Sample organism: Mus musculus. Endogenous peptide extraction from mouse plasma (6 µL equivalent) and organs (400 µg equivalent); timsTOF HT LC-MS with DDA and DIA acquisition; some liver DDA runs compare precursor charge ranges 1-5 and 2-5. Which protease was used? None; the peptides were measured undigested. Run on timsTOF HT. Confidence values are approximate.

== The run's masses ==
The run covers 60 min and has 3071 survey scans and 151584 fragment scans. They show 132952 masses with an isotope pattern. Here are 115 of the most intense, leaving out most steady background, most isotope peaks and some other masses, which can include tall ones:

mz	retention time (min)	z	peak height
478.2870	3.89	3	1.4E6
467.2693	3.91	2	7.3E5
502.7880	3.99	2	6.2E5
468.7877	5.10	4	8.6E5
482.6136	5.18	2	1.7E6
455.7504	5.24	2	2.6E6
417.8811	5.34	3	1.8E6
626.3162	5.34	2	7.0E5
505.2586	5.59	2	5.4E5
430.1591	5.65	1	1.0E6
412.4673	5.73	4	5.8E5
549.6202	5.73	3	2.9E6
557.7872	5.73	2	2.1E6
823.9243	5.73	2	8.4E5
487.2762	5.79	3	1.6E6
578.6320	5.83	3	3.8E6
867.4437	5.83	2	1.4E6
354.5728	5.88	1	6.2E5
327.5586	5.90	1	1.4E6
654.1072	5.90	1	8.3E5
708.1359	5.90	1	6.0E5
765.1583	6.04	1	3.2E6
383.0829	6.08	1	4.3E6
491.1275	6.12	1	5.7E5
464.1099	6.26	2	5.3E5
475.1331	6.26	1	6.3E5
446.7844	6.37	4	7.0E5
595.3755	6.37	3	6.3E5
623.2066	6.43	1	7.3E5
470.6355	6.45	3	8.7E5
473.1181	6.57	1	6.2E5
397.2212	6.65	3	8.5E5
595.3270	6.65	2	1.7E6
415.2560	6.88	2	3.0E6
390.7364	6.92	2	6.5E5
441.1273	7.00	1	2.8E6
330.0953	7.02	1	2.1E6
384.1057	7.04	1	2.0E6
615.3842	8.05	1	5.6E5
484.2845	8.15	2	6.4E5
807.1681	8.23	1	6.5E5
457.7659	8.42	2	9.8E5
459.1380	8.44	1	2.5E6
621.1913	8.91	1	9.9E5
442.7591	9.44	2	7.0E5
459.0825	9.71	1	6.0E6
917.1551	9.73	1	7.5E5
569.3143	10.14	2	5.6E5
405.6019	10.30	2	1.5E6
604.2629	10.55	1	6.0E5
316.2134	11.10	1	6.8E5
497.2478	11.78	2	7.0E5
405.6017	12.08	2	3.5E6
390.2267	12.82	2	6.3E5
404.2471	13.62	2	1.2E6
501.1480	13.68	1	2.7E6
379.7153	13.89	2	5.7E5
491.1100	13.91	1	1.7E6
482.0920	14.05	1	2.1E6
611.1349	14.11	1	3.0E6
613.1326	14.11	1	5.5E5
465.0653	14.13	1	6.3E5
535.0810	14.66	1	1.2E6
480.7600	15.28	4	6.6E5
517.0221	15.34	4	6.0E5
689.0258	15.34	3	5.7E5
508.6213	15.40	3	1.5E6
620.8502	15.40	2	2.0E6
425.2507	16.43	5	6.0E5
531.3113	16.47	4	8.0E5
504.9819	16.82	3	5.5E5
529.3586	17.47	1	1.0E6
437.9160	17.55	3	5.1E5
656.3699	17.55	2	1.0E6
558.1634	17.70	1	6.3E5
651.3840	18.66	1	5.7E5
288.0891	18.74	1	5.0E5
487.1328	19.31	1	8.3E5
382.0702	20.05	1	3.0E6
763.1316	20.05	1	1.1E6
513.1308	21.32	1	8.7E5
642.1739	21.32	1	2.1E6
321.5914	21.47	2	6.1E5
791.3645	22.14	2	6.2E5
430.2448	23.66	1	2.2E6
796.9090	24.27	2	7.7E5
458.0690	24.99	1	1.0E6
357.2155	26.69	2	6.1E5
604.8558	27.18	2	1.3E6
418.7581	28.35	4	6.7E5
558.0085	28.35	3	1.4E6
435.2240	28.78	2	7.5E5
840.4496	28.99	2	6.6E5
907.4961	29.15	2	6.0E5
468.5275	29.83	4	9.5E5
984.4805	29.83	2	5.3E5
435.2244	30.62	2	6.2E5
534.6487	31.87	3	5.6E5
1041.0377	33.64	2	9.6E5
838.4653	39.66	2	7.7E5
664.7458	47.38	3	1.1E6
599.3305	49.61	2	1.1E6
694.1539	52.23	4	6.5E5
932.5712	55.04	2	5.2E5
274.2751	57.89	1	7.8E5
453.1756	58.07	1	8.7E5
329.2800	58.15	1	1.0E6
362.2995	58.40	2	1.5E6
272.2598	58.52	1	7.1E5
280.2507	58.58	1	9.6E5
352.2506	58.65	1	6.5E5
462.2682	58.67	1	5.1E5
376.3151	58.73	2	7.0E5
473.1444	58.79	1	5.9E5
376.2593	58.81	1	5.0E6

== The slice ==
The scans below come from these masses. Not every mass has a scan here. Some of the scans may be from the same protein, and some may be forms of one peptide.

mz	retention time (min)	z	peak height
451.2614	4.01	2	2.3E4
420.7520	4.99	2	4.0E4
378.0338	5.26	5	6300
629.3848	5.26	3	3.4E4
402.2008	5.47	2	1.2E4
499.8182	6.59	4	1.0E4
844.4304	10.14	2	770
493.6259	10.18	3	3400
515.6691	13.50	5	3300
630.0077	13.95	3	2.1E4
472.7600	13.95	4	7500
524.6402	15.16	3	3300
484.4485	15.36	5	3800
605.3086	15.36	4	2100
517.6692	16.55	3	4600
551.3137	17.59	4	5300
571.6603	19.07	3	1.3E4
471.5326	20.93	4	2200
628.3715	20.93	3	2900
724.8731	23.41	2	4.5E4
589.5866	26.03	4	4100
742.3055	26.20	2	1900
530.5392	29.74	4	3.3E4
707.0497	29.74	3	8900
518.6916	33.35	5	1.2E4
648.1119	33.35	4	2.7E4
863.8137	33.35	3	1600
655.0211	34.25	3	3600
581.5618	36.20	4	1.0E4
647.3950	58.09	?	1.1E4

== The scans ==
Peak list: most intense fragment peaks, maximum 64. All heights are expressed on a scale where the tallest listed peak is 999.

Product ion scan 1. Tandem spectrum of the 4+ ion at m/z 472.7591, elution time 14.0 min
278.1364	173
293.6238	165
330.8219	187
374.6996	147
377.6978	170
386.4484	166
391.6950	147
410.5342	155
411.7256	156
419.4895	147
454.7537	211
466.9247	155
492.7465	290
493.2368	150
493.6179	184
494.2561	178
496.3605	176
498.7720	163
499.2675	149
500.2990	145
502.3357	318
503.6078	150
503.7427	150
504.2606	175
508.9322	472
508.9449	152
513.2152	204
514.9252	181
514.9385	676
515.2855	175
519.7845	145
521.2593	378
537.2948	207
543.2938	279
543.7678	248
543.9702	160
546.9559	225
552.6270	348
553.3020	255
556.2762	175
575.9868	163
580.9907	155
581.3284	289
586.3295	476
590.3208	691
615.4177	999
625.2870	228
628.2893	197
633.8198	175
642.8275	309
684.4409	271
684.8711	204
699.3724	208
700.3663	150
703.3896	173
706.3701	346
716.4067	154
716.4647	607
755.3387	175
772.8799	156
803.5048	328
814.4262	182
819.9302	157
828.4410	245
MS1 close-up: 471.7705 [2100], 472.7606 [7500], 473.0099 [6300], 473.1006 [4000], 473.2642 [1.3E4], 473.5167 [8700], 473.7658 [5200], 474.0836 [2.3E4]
Match: MKNNHSKSGTSTLRLLT
Estimated probability: 99%
Protein: Sister chromatid cohesion protein PDS5 homolog B (Pds5b, Q4VA53)
Explained peaks: y4+ at 502.34, y5+ at 615.42, y6+ at 716.46, y7+ at 803.50, y16+++ at 586.33, b5+ at 625.29, b9++ at 492.75, b14+++ at 514.93, b15++ at 828.44, b15+++ at 552.63, b16+++ at 590.32, b12-H2O++ at 628.29, b15-NH3++ at 819.93, internal LRLL at 496.36

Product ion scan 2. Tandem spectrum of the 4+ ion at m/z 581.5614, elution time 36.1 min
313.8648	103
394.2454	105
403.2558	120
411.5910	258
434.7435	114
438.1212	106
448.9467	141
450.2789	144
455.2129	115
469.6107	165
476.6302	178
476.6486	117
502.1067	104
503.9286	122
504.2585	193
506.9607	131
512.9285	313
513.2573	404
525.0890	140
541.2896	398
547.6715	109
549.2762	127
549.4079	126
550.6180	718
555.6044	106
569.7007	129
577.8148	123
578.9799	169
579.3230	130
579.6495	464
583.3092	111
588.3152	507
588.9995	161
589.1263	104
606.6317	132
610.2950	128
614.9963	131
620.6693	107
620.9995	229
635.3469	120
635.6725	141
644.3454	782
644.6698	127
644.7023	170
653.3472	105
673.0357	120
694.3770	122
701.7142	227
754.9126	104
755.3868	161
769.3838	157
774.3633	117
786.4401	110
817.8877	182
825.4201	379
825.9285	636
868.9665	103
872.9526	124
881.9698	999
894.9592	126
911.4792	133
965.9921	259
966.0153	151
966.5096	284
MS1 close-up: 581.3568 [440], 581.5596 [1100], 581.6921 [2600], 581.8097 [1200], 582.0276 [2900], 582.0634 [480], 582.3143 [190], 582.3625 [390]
Match: [Acetyl]-SSKQHYVKLNDGHLIPALGFG
Estimated probability: 90%
Protein: Aldo-keto reductase family 1, member C12 (Akr1c12, Q91X42)
Explained peaks: b5+ at 610.30, b13+++ at 512.93, b14++ at 825.42, b14+++ at 550.62, b15++ at 881.97, b15+++ at 588.32, b16+++ at 620.67, b17++ at 966.02, b17+++ at 644.35, y13-H2O++ at 653.35, b15-H2O++ at 872.95, b16+++ M+1 at 621.00, b14++ M+1 at 825.93, b17++ M+1 at 966.51

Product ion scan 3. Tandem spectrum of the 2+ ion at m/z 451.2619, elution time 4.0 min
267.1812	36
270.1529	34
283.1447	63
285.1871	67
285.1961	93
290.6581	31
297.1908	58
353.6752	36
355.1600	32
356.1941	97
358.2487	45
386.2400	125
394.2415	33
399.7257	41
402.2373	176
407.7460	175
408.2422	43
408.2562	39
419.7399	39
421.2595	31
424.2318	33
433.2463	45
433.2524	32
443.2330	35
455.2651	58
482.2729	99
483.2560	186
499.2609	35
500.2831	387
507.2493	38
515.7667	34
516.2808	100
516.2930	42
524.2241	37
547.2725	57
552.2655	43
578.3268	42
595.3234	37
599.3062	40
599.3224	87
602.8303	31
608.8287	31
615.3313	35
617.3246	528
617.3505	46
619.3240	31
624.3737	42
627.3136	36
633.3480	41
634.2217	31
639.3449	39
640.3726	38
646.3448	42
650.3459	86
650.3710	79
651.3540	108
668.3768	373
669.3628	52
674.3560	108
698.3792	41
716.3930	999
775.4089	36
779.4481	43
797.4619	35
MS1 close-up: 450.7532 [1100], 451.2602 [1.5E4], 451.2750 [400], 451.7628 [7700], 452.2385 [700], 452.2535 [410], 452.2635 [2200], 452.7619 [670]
Match: GKVTNPAKS
Estimated probability: 99%
Protein: Heparin cofactor 2 (Serpind1, P49182)
Explained peaks: y4+ at 402.24, y5+ at 516.28, y6+ at 617.32, y7+ at 716.39, b3+ at 285.20, b4+ at 386.24, b5+ at 500.28, b7+ at 668.38, y5-NH3+ at 499.26, y6-H2O+ at 599.32, y7-H2O+ at 698.38, b3-H2O+ at 267.18, b5-H2O+ at 482.27, b5-NH3+ at 483.26, b6-NH3++ at 290.66, b7-H2O+ at 650.37, b7-NH3+ at 651.35, b8-NH3+ at 779.45, a4+ at 358.25, internal PAK at 297.19

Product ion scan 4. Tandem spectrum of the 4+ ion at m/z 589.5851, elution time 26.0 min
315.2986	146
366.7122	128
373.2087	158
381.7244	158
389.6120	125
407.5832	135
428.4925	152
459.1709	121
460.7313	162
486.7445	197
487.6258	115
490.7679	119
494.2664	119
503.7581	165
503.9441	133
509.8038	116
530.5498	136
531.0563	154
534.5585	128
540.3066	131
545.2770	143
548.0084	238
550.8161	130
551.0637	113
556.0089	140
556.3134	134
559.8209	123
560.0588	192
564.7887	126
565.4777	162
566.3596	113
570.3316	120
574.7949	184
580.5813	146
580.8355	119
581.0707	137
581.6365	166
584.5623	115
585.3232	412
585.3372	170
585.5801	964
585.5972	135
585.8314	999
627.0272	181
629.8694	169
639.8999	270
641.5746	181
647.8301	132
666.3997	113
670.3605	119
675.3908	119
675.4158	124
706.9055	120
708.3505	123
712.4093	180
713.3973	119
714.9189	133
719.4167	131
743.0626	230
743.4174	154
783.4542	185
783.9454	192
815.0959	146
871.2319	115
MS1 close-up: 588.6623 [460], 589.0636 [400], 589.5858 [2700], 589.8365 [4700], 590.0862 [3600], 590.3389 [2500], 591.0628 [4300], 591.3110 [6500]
Match: KTRAWFSEAFGKVKEKLKTT
Estimated probability: 85%
Could also be: something unlisted 15%
Protein: Apolipoprotein C-I (Apoc1, P34928)
Explained peaks: y6+ at 719.42, y10++ at 566.36, y11++ at 639.90, y12++ at 675.42, y14++ at 783.45, b8++ at 503.76, b18+++ at 712.41, y12-H2O++ at 666.40, parent-NH3++++ at 585.32

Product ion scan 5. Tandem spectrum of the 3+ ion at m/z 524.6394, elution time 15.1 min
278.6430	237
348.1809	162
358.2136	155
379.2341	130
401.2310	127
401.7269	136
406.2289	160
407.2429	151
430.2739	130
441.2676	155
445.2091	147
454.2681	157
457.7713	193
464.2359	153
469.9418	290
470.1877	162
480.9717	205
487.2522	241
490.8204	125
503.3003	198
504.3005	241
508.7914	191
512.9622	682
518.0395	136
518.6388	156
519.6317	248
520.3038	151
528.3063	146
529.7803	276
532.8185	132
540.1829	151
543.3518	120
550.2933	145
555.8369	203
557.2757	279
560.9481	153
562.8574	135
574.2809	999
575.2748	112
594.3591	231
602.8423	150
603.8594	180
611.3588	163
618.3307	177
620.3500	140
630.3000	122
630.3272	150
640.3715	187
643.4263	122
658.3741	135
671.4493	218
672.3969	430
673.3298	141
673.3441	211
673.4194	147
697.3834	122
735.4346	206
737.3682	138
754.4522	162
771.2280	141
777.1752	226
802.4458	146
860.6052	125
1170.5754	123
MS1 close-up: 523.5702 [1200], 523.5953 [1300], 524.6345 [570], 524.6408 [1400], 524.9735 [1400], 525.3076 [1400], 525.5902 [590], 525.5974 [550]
Match: EVKTVTIKVPEKNS
Estimated probability: 90%
Protein: Aldehyde dehydrogenase X, mitochondrial (Aldh1b1, Q9CZS1)
Explained peaks: y3+ at 348.18, y5+ at 574.28, y6+ at 673.34, y7++ at 401.23, y8++ at 457.77, y12++ at 672.40, b6+ at 658.37, y5-H2O++ at 278.64, b6-H2O+ at 640.37, b8-H2O++ at 441.27, b9-H2O++ at 490.82, b11-H2O++ at 603.86, parent-H2O+++ at 518.64

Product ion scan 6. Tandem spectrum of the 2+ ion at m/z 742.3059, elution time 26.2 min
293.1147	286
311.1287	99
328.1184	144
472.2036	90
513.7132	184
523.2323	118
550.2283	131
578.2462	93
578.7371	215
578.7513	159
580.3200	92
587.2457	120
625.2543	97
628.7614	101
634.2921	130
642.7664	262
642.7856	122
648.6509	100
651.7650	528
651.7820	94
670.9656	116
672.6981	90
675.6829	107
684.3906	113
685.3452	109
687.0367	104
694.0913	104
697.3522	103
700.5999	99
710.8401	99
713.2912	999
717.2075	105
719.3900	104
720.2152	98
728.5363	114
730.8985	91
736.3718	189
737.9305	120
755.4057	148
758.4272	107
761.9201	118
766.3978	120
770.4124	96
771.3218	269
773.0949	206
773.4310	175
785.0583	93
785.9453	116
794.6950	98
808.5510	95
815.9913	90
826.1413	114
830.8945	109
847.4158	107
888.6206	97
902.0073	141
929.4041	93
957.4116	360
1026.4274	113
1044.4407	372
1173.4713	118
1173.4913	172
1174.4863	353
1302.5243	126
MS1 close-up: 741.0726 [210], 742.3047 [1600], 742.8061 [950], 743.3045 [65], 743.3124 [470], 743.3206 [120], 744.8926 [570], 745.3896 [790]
Match: ADHPEYPFSEEY
Estimated probability: 99%
Protein: Aldo-keto reductase family 1, member C12 (Akr1c12, Q91X42)
Explained peaks: y2+ at 311.13, y6+ at 771.32, b5+ at 550.23, b6+ at 713.29, b8+ at 957.41, b9+ at 1044.44, b10+ at 1173.49, b10++ at 587.25, b11+ at 1302.52, b11++ at 651.77, y2-H2O+ at 293.11, b9-H2O+ at 1026.43, b9-H2O++ at 513.71, b10-H2O++ at 578.25, b11-H2O++ at 642.77, internal PEYPF at 634.29

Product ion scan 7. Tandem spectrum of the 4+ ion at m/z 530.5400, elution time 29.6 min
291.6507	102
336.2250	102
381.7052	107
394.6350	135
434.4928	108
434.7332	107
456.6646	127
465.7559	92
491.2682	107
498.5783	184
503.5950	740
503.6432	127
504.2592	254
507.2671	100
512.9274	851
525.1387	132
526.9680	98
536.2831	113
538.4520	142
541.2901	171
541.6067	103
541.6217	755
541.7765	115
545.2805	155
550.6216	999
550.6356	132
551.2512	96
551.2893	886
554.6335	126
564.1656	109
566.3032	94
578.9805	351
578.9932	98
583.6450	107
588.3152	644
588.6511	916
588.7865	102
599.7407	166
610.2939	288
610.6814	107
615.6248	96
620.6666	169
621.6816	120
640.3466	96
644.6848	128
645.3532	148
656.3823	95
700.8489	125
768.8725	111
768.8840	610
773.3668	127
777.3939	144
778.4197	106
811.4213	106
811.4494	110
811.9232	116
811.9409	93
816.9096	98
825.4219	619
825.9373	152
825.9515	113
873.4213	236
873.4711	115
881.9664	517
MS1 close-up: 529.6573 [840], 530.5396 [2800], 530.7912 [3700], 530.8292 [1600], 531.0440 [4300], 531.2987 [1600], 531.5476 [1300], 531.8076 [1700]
Compared with scan 2, the neutral mass is about 204.09 Da lighter. Shared peaks include scan 2's b5+, b13+++, b14++, b14+++, b15++, b15+++ and b16+++.
Match: [Acetyl]-SSKQHYVKLNDGHLIPALG
Estimated probability: 90%
Protein: Aldo-keto reductase family 1, member C12 (Akr1c12, Q91X42)
Explained peaks: b5+ at 610.29, b6+ at 773.37, b13++ at 768.88, b13+++ at 512.93, b14++ at 825.42, b14+++ at 550.62, b15++ at 881.97, b15+++ at 588.32, b16+++ at 620.67, b14-NH3++ at 816.91, b15+++ M+1 at 588.65

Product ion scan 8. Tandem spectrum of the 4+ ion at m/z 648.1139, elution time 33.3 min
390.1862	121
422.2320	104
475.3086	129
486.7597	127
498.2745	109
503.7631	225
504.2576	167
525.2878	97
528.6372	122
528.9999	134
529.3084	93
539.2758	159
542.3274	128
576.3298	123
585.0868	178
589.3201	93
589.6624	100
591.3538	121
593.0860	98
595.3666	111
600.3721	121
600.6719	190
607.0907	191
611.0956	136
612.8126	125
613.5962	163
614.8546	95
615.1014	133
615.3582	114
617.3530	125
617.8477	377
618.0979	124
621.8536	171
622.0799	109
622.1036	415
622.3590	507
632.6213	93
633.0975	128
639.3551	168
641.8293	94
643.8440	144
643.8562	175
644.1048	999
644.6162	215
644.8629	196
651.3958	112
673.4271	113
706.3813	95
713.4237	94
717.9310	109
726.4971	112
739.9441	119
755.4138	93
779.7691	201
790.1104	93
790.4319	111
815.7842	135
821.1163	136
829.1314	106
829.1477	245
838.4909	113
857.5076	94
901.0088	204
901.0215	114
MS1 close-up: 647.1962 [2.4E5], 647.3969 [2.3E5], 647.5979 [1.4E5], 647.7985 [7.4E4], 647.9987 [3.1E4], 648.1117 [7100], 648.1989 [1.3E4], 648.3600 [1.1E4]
Match: KTRAWFSEAFGKVKEKLKTTFS
Estimated probability: 90%
Protein: Apolipoprotein C-I (Apoc1, P34928)
Explained peaks: y14+++ at 528.64, y16+++ at 600.67, y21+++ at 821.12, b6+ at 790.43, b8++ at 503.76, b9++ at 539.28, b10++ at 612.81, b15+++ at 589.32, b20+++ at 779.77, parent-NH3++++ at 643.86

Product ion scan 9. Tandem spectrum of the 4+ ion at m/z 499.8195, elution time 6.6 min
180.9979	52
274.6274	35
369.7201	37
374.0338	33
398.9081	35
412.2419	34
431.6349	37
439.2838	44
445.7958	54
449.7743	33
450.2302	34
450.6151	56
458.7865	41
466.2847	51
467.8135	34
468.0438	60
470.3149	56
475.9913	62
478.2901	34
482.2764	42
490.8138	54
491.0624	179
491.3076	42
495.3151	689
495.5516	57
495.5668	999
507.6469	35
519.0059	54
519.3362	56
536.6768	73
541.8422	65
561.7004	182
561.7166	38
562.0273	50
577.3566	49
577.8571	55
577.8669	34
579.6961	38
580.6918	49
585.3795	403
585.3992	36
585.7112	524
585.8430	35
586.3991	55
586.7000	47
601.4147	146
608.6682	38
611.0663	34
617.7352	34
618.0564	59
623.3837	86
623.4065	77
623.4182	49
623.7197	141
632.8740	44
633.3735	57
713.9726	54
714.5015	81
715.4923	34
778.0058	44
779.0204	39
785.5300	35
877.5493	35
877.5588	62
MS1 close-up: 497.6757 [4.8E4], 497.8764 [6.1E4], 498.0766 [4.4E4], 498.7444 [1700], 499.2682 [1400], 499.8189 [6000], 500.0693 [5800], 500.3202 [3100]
Match: ELAKEVRKEKALGIRKK
Estimated probability: 90%
Protein: Protein S100-A13 (S100a13, P97352)
Explained peaks: y5+ at 601.41, y6+ at 714.50, y7+ at 785.53, y12+++ at 475.99, y13++ at 778.01, y13+++ at 519.01, y14+++ at 561.70, y15++ at 877.56, y15+++ at 585.38, y15++++ at 439.28, b11-H2O++ at 632.87, b11-NH3++ at 633.37, parent-H2O++++ at 495.32, parent-NH3++++ at 495.55, parent-H2O++++ M+1 at 495.57, y13+++ M+1 at 519.34, y15+++ M+1 at 585.71

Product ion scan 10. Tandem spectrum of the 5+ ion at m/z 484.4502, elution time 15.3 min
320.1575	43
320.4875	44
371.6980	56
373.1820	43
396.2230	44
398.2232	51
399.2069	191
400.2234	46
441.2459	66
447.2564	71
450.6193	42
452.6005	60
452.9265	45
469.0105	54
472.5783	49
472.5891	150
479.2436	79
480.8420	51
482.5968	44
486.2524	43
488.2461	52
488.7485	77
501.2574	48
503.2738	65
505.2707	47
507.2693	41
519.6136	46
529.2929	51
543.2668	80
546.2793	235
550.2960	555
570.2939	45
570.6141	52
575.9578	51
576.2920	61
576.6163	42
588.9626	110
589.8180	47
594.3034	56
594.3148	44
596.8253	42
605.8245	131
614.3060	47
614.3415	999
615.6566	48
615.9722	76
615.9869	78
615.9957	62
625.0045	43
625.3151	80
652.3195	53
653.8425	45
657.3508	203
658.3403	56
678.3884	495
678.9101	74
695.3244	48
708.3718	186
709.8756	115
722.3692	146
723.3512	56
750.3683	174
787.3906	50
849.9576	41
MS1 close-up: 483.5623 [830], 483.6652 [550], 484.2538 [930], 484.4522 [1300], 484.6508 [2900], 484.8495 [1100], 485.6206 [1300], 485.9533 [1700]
Match: GPSRMKPFKYNHPQGFFSHR
Estimated probability: 90%
Protein: THO complex subunit 5 homolog (Thoc5, Q8BKT7)
Explained peaks: y3+ at 399.21, y4+ at 546.28, y6+ at 750.37, y8++ at 488.25, y11++ at 695.32, b6+ at 657.35, b10++ at 596.83, b11++ at 653.84, b12++ at 722.37, b15+++ at 575.96, y8-H2O++ at 479.24, parent-H2O^5 at 480.84, internal SRMK at 503.27, internal KYNH at 543.27, internal PFKYNH at 787.39, b15+++ M+1 at 576.29

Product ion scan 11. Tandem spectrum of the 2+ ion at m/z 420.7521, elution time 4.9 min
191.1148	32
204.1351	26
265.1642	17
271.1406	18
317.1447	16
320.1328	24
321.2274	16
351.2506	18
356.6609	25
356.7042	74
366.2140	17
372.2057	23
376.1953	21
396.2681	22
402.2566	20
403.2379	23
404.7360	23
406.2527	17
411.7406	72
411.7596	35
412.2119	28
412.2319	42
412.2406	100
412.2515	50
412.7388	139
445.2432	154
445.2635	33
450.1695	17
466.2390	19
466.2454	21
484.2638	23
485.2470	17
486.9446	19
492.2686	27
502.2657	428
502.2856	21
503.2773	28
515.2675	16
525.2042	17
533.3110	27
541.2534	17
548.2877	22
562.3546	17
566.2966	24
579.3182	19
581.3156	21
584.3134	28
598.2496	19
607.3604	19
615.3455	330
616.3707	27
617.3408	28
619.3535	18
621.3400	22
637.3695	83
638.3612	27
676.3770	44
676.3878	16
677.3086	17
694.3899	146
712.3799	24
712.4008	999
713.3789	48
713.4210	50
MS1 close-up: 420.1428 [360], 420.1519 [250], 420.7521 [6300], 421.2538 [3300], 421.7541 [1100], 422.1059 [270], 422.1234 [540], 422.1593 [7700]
Match: KPLGPGSGK
Estimated probability: 99%
Protein: Cytochrome P450 4B1 (Cyp4b1, Q64462)
Explained peaks: y2+ at 204.14, y5+ at 445.24, y6+ at 502.27, y7+ at 615.35, y8+ at 712.40, y8++ at 356.70, b7+ at 637.37, b8+ at 694.39, b3-H2O+ at 321.23, b6-NH3+ at 533.31, b7-H2O+ at 619.35, b8-H2O+ at 676.38, parent-NH3++ at 412.24

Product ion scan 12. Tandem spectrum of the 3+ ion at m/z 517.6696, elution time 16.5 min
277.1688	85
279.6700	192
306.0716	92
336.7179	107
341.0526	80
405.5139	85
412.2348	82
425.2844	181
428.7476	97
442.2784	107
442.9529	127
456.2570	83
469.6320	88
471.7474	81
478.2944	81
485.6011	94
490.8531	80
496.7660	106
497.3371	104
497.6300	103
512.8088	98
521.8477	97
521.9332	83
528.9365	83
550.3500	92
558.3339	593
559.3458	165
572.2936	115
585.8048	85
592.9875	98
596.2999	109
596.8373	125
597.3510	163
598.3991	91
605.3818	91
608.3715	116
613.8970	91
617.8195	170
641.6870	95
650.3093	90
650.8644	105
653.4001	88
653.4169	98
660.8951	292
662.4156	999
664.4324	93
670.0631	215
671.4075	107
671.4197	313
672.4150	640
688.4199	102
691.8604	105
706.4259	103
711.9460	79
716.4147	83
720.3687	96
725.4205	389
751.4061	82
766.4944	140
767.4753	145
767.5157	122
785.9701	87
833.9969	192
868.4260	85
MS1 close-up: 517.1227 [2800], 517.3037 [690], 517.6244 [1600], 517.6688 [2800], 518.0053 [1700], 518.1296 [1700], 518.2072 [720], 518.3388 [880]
Match: KVPKWLKLPASKR
Estimated probability: 90%
Protein: Tether containing UBX domain for GLUT4 (Aspscr1, Q8VBT9)
Explained peaks: y5+ at 558.33, y5++ at 279.67, y6+ at 671.42, y10++ at 613.90, y11++ at 662.42, y12++ at 711.95, b8++ at 497.34, y6-H2O+ at 653.42, y10-NH3++ at 605.38, internal PKW at 412.23, internal PKWLKL at 766.49

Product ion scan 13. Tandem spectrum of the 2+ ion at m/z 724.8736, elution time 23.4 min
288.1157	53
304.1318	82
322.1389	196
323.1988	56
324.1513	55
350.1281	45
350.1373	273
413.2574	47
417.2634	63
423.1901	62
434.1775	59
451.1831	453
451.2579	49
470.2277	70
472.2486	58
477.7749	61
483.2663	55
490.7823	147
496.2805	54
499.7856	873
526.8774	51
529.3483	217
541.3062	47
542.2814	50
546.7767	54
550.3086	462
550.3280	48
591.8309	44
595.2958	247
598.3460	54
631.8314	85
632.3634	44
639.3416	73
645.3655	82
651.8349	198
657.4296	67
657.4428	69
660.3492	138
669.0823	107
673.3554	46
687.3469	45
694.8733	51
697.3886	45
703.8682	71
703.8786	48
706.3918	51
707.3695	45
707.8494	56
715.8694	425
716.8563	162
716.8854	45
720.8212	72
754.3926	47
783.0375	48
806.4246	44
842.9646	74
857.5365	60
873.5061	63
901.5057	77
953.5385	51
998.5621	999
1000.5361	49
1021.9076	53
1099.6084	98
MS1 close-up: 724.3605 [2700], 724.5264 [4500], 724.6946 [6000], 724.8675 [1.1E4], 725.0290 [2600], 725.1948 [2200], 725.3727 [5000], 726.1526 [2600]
Match: [Acetyl]-SGYTPDEKLRLQ
Estimated probability: 99%
Protein: NADH dehydrogenase [ubiquinone] 1 beta subcomplex subunit 6 (Ndufb6, Q3UIU2)
Explained peaks: y4+ at 529.35, y5+ at 657.44, y7+ at 901.51, y7++ at 451.26, y8+ at 998.56, y8++ at 499.79, y9+ at 1099.61, y9++ at 550.31, y10++ at 631.83, y11++ at 660.35, b3+ at 350.14, b4+ at 451.18, b10++ at 595.30, b11++ at 651.83, y8-H2O++ at 490.78, y9-H2O++ at 541.31, a3+ at 322.14, a4+ at 423.19, parent-H2O++ at 715.87, internal PDEK at 470.23

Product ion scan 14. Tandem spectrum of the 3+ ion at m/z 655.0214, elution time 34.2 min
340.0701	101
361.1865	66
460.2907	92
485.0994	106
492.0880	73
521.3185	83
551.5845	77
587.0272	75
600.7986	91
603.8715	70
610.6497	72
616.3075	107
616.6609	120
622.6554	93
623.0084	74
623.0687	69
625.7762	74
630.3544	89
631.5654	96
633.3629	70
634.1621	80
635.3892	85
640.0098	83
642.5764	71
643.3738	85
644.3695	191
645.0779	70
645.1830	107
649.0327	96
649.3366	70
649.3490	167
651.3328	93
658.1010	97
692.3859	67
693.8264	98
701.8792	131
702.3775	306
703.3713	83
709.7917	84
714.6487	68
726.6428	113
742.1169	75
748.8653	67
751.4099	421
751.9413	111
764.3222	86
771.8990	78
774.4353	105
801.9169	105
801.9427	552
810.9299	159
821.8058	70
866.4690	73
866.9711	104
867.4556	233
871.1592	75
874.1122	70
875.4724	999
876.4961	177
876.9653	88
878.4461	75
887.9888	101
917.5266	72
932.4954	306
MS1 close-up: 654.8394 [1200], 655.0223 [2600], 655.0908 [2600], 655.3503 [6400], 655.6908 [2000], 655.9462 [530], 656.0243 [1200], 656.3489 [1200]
Match: VNFTVDQIRAIMDKKAN
Estimated probability: 90%
Protein: Elongation factor 2 (Eef2, P58252)
Explained peaks: y4+ at 460.29, y11++ at 644.37, y12++ at 701.88, y13++ at 751.41, y14++ at 801.94, y15++ at 875.47, y16++ at 932.50, b3+ at 361.19, y15-H2O++ at 866.47, y15-NH3++ at 866.97, parent-NH3+++ at 649.35

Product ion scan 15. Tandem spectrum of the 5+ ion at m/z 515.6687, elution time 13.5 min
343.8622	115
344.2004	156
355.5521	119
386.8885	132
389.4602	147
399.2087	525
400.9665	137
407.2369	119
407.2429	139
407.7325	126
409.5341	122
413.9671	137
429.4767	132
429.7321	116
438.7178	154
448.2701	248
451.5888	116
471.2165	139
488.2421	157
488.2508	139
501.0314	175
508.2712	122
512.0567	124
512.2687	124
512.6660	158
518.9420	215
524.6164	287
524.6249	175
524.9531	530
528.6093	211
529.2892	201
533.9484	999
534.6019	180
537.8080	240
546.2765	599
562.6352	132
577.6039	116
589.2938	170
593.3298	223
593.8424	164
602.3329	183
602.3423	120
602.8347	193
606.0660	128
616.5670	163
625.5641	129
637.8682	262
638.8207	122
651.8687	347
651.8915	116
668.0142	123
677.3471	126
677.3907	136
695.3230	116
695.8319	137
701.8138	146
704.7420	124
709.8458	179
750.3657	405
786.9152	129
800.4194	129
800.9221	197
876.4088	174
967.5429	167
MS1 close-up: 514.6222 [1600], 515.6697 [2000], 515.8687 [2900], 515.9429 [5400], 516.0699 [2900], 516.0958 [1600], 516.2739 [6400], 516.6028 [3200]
Against scan 10, this peptide measures about 156.09 Da heavier. Shared peaks include scan 10's y3+, y4+, y6+, y8++ and y11++. Moved by the same mass, divided by the ion's charge: that scan's b12++ to 800.42 (b13++ here).
Match: RGPSRMKPFKYNHPQGFFSHR
Estimated probability: 90%
Protein: THO complex subunit 5 homolog (Thoc5, Q8BKT7)
Explained peaks: y3+ at 399.21, y4+ at 546.28, y6+ at 750.37, y8++ at 488.24, y10+++ at 409.53, y11++ at 695.32, b9++ at 529.29, b10++ at 593.33, b13++ at 800.42, b13+++ at 533.95, b13++ M+1 at 800.92

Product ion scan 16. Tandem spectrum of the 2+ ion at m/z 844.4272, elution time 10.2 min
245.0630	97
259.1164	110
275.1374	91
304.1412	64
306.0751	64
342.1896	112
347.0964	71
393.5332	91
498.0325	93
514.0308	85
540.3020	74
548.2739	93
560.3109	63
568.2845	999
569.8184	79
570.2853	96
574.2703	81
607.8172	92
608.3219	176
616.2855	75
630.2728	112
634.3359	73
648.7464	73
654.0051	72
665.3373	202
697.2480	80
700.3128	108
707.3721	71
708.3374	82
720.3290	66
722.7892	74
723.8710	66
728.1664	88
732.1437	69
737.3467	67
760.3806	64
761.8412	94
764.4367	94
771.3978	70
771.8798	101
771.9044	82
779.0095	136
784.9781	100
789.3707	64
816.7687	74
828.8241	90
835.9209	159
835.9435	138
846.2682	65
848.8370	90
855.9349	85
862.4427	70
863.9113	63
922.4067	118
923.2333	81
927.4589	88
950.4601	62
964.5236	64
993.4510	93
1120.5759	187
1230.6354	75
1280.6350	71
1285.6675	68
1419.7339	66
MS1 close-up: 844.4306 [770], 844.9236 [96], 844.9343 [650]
Match: NRAPEPPPQQVAQQQ
Estimated probability: 99%
Protein: Chromodomain-helicase-DNA-binding protein 4 (Chd4, Q6PDQ2)
Explained peaks: y2+ at 275.14, y10+ at 1120.58, b3+ at 342.19, b5+ at 568.28, b6+ at 665.34, b11++ at 607.82, b12+ at 1285.67, b13++ at 707.37, b14++ at 771.40, b12-H2O++ at 634.34, parent-NH3++ at 835.92, b14++ M+1 at 771.90

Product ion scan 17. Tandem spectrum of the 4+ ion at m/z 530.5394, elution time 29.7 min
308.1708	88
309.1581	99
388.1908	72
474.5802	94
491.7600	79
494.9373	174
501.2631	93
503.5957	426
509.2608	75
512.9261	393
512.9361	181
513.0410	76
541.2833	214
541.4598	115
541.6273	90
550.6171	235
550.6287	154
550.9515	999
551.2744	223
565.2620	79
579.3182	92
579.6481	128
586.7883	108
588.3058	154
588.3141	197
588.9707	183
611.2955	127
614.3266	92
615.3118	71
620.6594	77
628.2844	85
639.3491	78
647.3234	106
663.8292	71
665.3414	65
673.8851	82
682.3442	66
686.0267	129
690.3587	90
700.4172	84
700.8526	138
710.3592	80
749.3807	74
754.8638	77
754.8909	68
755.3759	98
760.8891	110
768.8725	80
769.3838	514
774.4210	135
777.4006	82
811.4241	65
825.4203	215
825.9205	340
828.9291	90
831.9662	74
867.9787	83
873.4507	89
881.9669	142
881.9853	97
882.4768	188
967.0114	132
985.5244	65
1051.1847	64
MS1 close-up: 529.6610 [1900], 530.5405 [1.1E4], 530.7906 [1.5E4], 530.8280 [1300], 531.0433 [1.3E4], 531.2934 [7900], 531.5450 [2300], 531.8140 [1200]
The same precursor as scan 7 and at about the same time. Recurring here: scan 7's b13++, b13+++, b14++, b14+++, b15++, b15+++ and b16+++.
Match: [Acetyl]-SSKQHYVKLNDGHLIPALG
Estimated probability: 90%
Protein: Aldo-keto reductase family 1, member C12 (Akr1c12, Q91X42)
Explained peaks: y13++ at 673.89, b10++ at 614.33, b13++ at 768.87, b13+++ at 512.93, b14++ at 825.42, b14+++ at 550.62, b15++ at 881.97, b15+++ at 588.31, b16+++ at 620.66, b8-H2O++ at 491.76, b15-NH3++ at 873.45, b14++ M+1 at 825.92

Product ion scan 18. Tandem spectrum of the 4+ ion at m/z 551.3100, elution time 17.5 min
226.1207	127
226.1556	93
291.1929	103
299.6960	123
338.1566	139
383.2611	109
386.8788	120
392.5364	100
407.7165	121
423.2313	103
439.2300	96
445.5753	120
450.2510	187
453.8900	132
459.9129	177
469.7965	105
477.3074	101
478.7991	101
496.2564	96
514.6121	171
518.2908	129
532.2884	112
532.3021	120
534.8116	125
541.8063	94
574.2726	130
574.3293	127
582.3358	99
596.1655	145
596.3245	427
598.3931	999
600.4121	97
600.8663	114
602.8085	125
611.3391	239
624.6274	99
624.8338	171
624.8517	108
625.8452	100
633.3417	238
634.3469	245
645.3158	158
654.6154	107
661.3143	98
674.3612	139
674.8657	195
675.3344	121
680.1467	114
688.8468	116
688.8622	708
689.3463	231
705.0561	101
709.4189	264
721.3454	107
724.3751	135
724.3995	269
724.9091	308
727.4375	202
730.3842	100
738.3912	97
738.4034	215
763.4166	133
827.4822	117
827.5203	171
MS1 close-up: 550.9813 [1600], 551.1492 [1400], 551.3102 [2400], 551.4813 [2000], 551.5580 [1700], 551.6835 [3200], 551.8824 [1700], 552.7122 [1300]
Match: AHRMKRPWQGQVEPQLLK
Estimated probability: 90%
Protein: Galactose-1-phosphate uridylyltransferase (Galt, Q03249)
Explained peaks: y5+ at 598.39, y5++ at 299.70, y6+ at 727.44, b8++ at 532.29, b9++ at 596.32, b10++ at 624.83, b11++ at 688.86, b12++ at 738.39, y6-H2O+ at 709.42, b6-NH3+ at 763.42

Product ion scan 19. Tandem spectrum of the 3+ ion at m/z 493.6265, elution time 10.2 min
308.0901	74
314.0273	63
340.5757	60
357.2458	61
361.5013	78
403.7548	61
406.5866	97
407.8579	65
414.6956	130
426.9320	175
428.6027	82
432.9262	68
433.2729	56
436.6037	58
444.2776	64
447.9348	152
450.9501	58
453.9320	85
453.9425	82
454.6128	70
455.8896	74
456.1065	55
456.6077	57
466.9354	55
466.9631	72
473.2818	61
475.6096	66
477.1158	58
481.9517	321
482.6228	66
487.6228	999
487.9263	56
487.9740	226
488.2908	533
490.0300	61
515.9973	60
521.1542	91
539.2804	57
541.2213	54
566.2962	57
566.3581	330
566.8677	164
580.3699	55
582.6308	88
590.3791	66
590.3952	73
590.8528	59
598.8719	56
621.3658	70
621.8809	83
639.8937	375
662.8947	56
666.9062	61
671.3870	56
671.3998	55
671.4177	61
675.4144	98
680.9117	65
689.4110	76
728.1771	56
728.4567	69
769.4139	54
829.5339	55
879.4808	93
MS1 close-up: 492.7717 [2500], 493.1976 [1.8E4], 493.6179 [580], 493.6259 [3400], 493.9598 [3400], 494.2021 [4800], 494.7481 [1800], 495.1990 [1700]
Compared with scan 4, the neutral mass is about 876.45 Da lighter. Shared peaks include scan 4's y10++, y11++ and y12++.
Match: EAFGKVKEKLKTT
Estimated probability: 90%
Protein: Apolipoprotein C-I (Apoc1, P34928)
Explained peaks: y5+ at 590.40, y10++ at 566.36, y11++ at 639.89, y11+++ at 426.93, y12++ at 675.41, y4-H2O+ at 444.28, y12-NH3++ at 666.91, b11-NH3++ at 621.37, b12-H2O++ at 671.40, parent-H2O+++ at 487.62

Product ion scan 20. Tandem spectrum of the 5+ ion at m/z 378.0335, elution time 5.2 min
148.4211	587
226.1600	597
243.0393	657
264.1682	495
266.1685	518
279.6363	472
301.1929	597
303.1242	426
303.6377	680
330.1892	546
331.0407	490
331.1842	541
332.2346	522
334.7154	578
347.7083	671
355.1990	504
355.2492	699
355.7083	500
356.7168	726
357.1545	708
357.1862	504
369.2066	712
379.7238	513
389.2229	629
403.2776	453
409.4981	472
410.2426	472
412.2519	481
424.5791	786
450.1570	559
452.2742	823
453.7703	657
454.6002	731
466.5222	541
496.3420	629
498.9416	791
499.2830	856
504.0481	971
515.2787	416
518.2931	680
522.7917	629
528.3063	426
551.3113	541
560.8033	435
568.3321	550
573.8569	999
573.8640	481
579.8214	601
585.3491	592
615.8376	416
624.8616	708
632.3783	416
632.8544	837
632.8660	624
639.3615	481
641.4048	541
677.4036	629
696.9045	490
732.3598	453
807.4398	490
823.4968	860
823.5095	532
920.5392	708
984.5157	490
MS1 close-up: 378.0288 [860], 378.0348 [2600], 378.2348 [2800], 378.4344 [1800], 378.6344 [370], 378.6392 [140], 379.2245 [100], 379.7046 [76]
Match: AVLLPKKTETHHKAKGK
Estimated probability: 90%
Protein: Histone H2A type 1-K (H2ac15, Q8CGP7)
Explained peaks: y3+ at 332.23, y6++ at 334.72, y8++ at 453.77, y9++ at 518.29, y11++ at 632.85, y12++ at 696.90

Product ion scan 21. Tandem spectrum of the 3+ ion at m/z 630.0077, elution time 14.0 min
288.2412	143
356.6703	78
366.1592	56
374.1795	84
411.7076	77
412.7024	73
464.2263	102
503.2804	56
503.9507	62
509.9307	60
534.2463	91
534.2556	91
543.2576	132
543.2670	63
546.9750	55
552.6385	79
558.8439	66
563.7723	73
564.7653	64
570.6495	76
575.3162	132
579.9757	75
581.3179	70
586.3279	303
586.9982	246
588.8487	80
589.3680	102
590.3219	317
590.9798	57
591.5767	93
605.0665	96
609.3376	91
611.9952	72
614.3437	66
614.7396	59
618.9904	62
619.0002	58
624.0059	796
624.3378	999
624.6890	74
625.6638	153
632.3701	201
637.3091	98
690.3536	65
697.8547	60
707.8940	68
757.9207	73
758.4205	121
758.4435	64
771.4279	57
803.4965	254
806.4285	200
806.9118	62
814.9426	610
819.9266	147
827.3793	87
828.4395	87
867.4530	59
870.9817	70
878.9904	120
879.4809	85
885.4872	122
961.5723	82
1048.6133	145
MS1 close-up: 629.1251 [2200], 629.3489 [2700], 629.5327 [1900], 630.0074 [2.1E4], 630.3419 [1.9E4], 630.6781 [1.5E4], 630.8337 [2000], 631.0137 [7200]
Same neutral mass as scan 1, at another charge and at about the same time. The peaks in common include scan 1's b15++, y7+ and y16+++.
Match: MKNNHSKSGTSTLRLLT
Estimated probability: 99%
Protein: Sister chromatid cohesion protein PDS5 homolog B (Pds5b, Q4VA53)
Explained peaks: y7+ at 803.50, y9+ at 961.57, y10+ at 1048.61, y11++ at 588.85, y12++ at 632.37, y14++ at 757.92, y15++ at 814.94, y16++ at 878.99, y16+++ at 586.33, b3+ at 374.18, b6++ at 356.67, b8++ at 464.23, b10++ at 543.26, b12++ at 637.31, b15++ at 828.44, y15-NH3++ at 806.43, b7-H2O++ at 411.71, b10-H2O++ at 534.26, b15-NH3++ at 819.93, parent-H2O+++ at 624.01, parent-NH3+++ at 624.34, y14++ M+1 at 758.42

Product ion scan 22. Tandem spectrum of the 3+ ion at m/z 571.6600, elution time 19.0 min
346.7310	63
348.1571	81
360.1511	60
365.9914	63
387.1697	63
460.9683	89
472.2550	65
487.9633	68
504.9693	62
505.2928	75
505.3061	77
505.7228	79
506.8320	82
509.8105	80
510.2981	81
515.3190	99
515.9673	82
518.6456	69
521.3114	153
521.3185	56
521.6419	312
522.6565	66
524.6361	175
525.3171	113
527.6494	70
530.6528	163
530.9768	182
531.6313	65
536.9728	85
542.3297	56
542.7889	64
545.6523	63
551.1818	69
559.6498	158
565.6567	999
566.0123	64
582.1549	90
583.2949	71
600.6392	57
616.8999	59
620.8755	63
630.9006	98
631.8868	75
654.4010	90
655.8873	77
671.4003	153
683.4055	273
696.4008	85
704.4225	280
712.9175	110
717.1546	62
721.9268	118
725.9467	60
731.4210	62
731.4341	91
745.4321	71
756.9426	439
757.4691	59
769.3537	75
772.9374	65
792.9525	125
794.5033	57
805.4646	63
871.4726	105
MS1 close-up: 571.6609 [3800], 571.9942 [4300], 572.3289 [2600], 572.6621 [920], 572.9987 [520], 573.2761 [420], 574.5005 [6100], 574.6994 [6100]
Match: EAFGKVKEKLKTTFS
Estimated probability: 60%
Could also be: something unlisted 40%
Protein: Apolipoprotein C-I (Apoc1, P34928), if the peptide is right
Explained peaks: y6+ at 696.40, y12++ at 683.41, y13++ at 756.94, b3+ at 348.16, b4-H2O+ at 387.17, b8-H2O+ at 871.47, b11-H2O++ at 620.88, b12-H2O++ at 671.40, b13-H2O++ at 721.93, parent-H2O+++ at 565.66

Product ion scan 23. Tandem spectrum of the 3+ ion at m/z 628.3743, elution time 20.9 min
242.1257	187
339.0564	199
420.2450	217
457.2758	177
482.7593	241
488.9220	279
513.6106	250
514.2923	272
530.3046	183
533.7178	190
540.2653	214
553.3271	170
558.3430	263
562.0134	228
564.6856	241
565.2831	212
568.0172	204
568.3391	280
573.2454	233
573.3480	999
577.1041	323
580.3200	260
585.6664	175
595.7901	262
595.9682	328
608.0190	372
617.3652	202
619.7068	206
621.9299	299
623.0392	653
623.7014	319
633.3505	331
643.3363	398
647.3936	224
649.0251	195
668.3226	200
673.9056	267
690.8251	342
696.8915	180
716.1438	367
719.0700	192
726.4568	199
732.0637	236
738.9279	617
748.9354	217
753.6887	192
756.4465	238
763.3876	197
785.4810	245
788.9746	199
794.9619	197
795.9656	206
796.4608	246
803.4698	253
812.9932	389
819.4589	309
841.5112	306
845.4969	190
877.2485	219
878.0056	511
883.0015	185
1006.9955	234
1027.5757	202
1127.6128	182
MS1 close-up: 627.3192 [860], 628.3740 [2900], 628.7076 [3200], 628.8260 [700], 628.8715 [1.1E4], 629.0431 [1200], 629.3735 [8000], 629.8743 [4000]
Match: KMLKNLKEGGHRVLIF
Estimated probability: 90%
Protein: Chromodomain-helicase-DNA-binding protein 4 (Chd4, Q6PDQ2)
Explained peaks: y7+ at 841.51, y9+ at 1027.58, y9++ at 514.29, y15++ at 878.01

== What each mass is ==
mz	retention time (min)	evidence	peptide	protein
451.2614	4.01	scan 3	GKVTNPAKS	Serpind1
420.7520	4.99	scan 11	KPLGPGSGK	Cyp4b1
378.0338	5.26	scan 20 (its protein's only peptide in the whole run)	AVLLPKKTETHHKAKGK	H2ac15 (rests on one peptide)
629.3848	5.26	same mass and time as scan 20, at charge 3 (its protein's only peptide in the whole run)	AVLLPKKTETHHKAKGK	H2ac15 (rests on one peptide)
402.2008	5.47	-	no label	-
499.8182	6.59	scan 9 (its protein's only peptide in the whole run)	ELAKEVRKEKALGIRKK	S100a13 (rests on one peptide)
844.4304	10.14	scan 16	NRAPEPPPQQVAQQQ	Chd4
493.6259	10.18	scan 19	EAFGKVKEKLKTT	Apoc1
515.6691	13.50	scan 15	RGPSRMKPFKYNHPQGFFSHR	Thoc5
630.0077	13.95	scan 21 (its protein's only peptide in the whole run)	MKNNHSKSGTSTLRLLT	Pds5b (rests on one peptide)
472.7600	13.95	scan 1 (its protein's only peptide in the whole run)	MKNNHSKSGTSTLRLLT	Pds5b (rests on one peptide)
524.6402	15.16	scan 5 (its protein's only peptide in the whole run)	EVKTVTIKVPEKNS	Aldh1b1 (rests on one peptide)
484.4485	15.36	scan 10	GPSRMKPFKYNHPQGFFSHR	Thoc5
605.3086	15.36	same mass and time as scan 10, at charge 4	GPSRMKPFKYNHPQGFFSHR	Thoc5
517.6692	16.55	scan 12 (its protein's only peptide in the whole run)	KVPKWLKLPASKR	Aspscr1 (rests on one peptide)
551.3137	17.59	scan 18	AHRMKRPWQGQVEPQLLK	Galt
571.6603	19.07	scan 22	EAFGKVKEKLKTTFS (uncertain)	Apoc1, if the peptide is right
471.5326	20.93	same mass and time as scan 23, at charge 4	KMLKNLKEGGHRVLIF	Chd4
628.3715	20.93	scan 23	KMLKNLKEGGHRVLIF	Chd4
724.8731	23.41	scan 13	[Acetyl]-SGYTPDEKLRLQ	Ndufb6
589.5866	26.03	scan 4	KTRAWFSEAFGKVKEKLKTT	Apoc1
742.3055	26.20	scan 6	ADHPEYPFSEEY	Akr1c12
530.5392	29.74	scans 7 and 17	[Acetyl]-SSKQHYVKLNDGHLIPALG	Akr1c12
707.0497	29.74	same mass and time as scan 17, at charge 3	[Acetyl]-SSKQHYVKLNDGHLIPALG	Akr1c12
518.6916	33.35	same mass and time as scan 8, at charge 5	KTRAWFSEAFGKVKEKLKTTFS	Apoc1
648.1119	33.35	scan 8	KTRAWFSEAFGKVKEKLKTTFS	Apoc1
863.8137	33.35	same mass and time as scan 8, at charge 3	KTRAWFSEAFGKVKEKLKTTFS	Apoc1
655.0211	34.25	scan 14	VNFTVDQIRAIMDKKAN	Eef2
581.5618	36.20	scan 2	[Acetyl]-SSKQHYVKLNDGHLIPALGFG	Akr1c12
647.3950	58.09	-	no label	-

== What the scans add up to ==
- Scans 2, 6, 7 and 17: 3 peptides of Aldo-keto reductase family 1, member C12 (Akr1c12, Q91X42). These scans cover residues 2-22 and 312-323 of its 323 residues.
- Scans 4, 8 and 19: 3 peptides of Apolipoprotein C-I (Apoc1, P34928). These scans cover residues 67-88 of its 88 residues. Scan 22 may belong here too.
- Scans 10 and 15: 2 peptides of THO complex subunit 5 homolog (Thoc5, Q8BKT7). These scans cover residues 663-683 of its 683 residues.
- Scans 16 and 23: 2 peptides of Chromodomain-helicase-DNA-binding protein 4 (Chd4, Q6PDQ2). These scans cover residues 1050-1065 and 1901-1915 of its 1915 residues.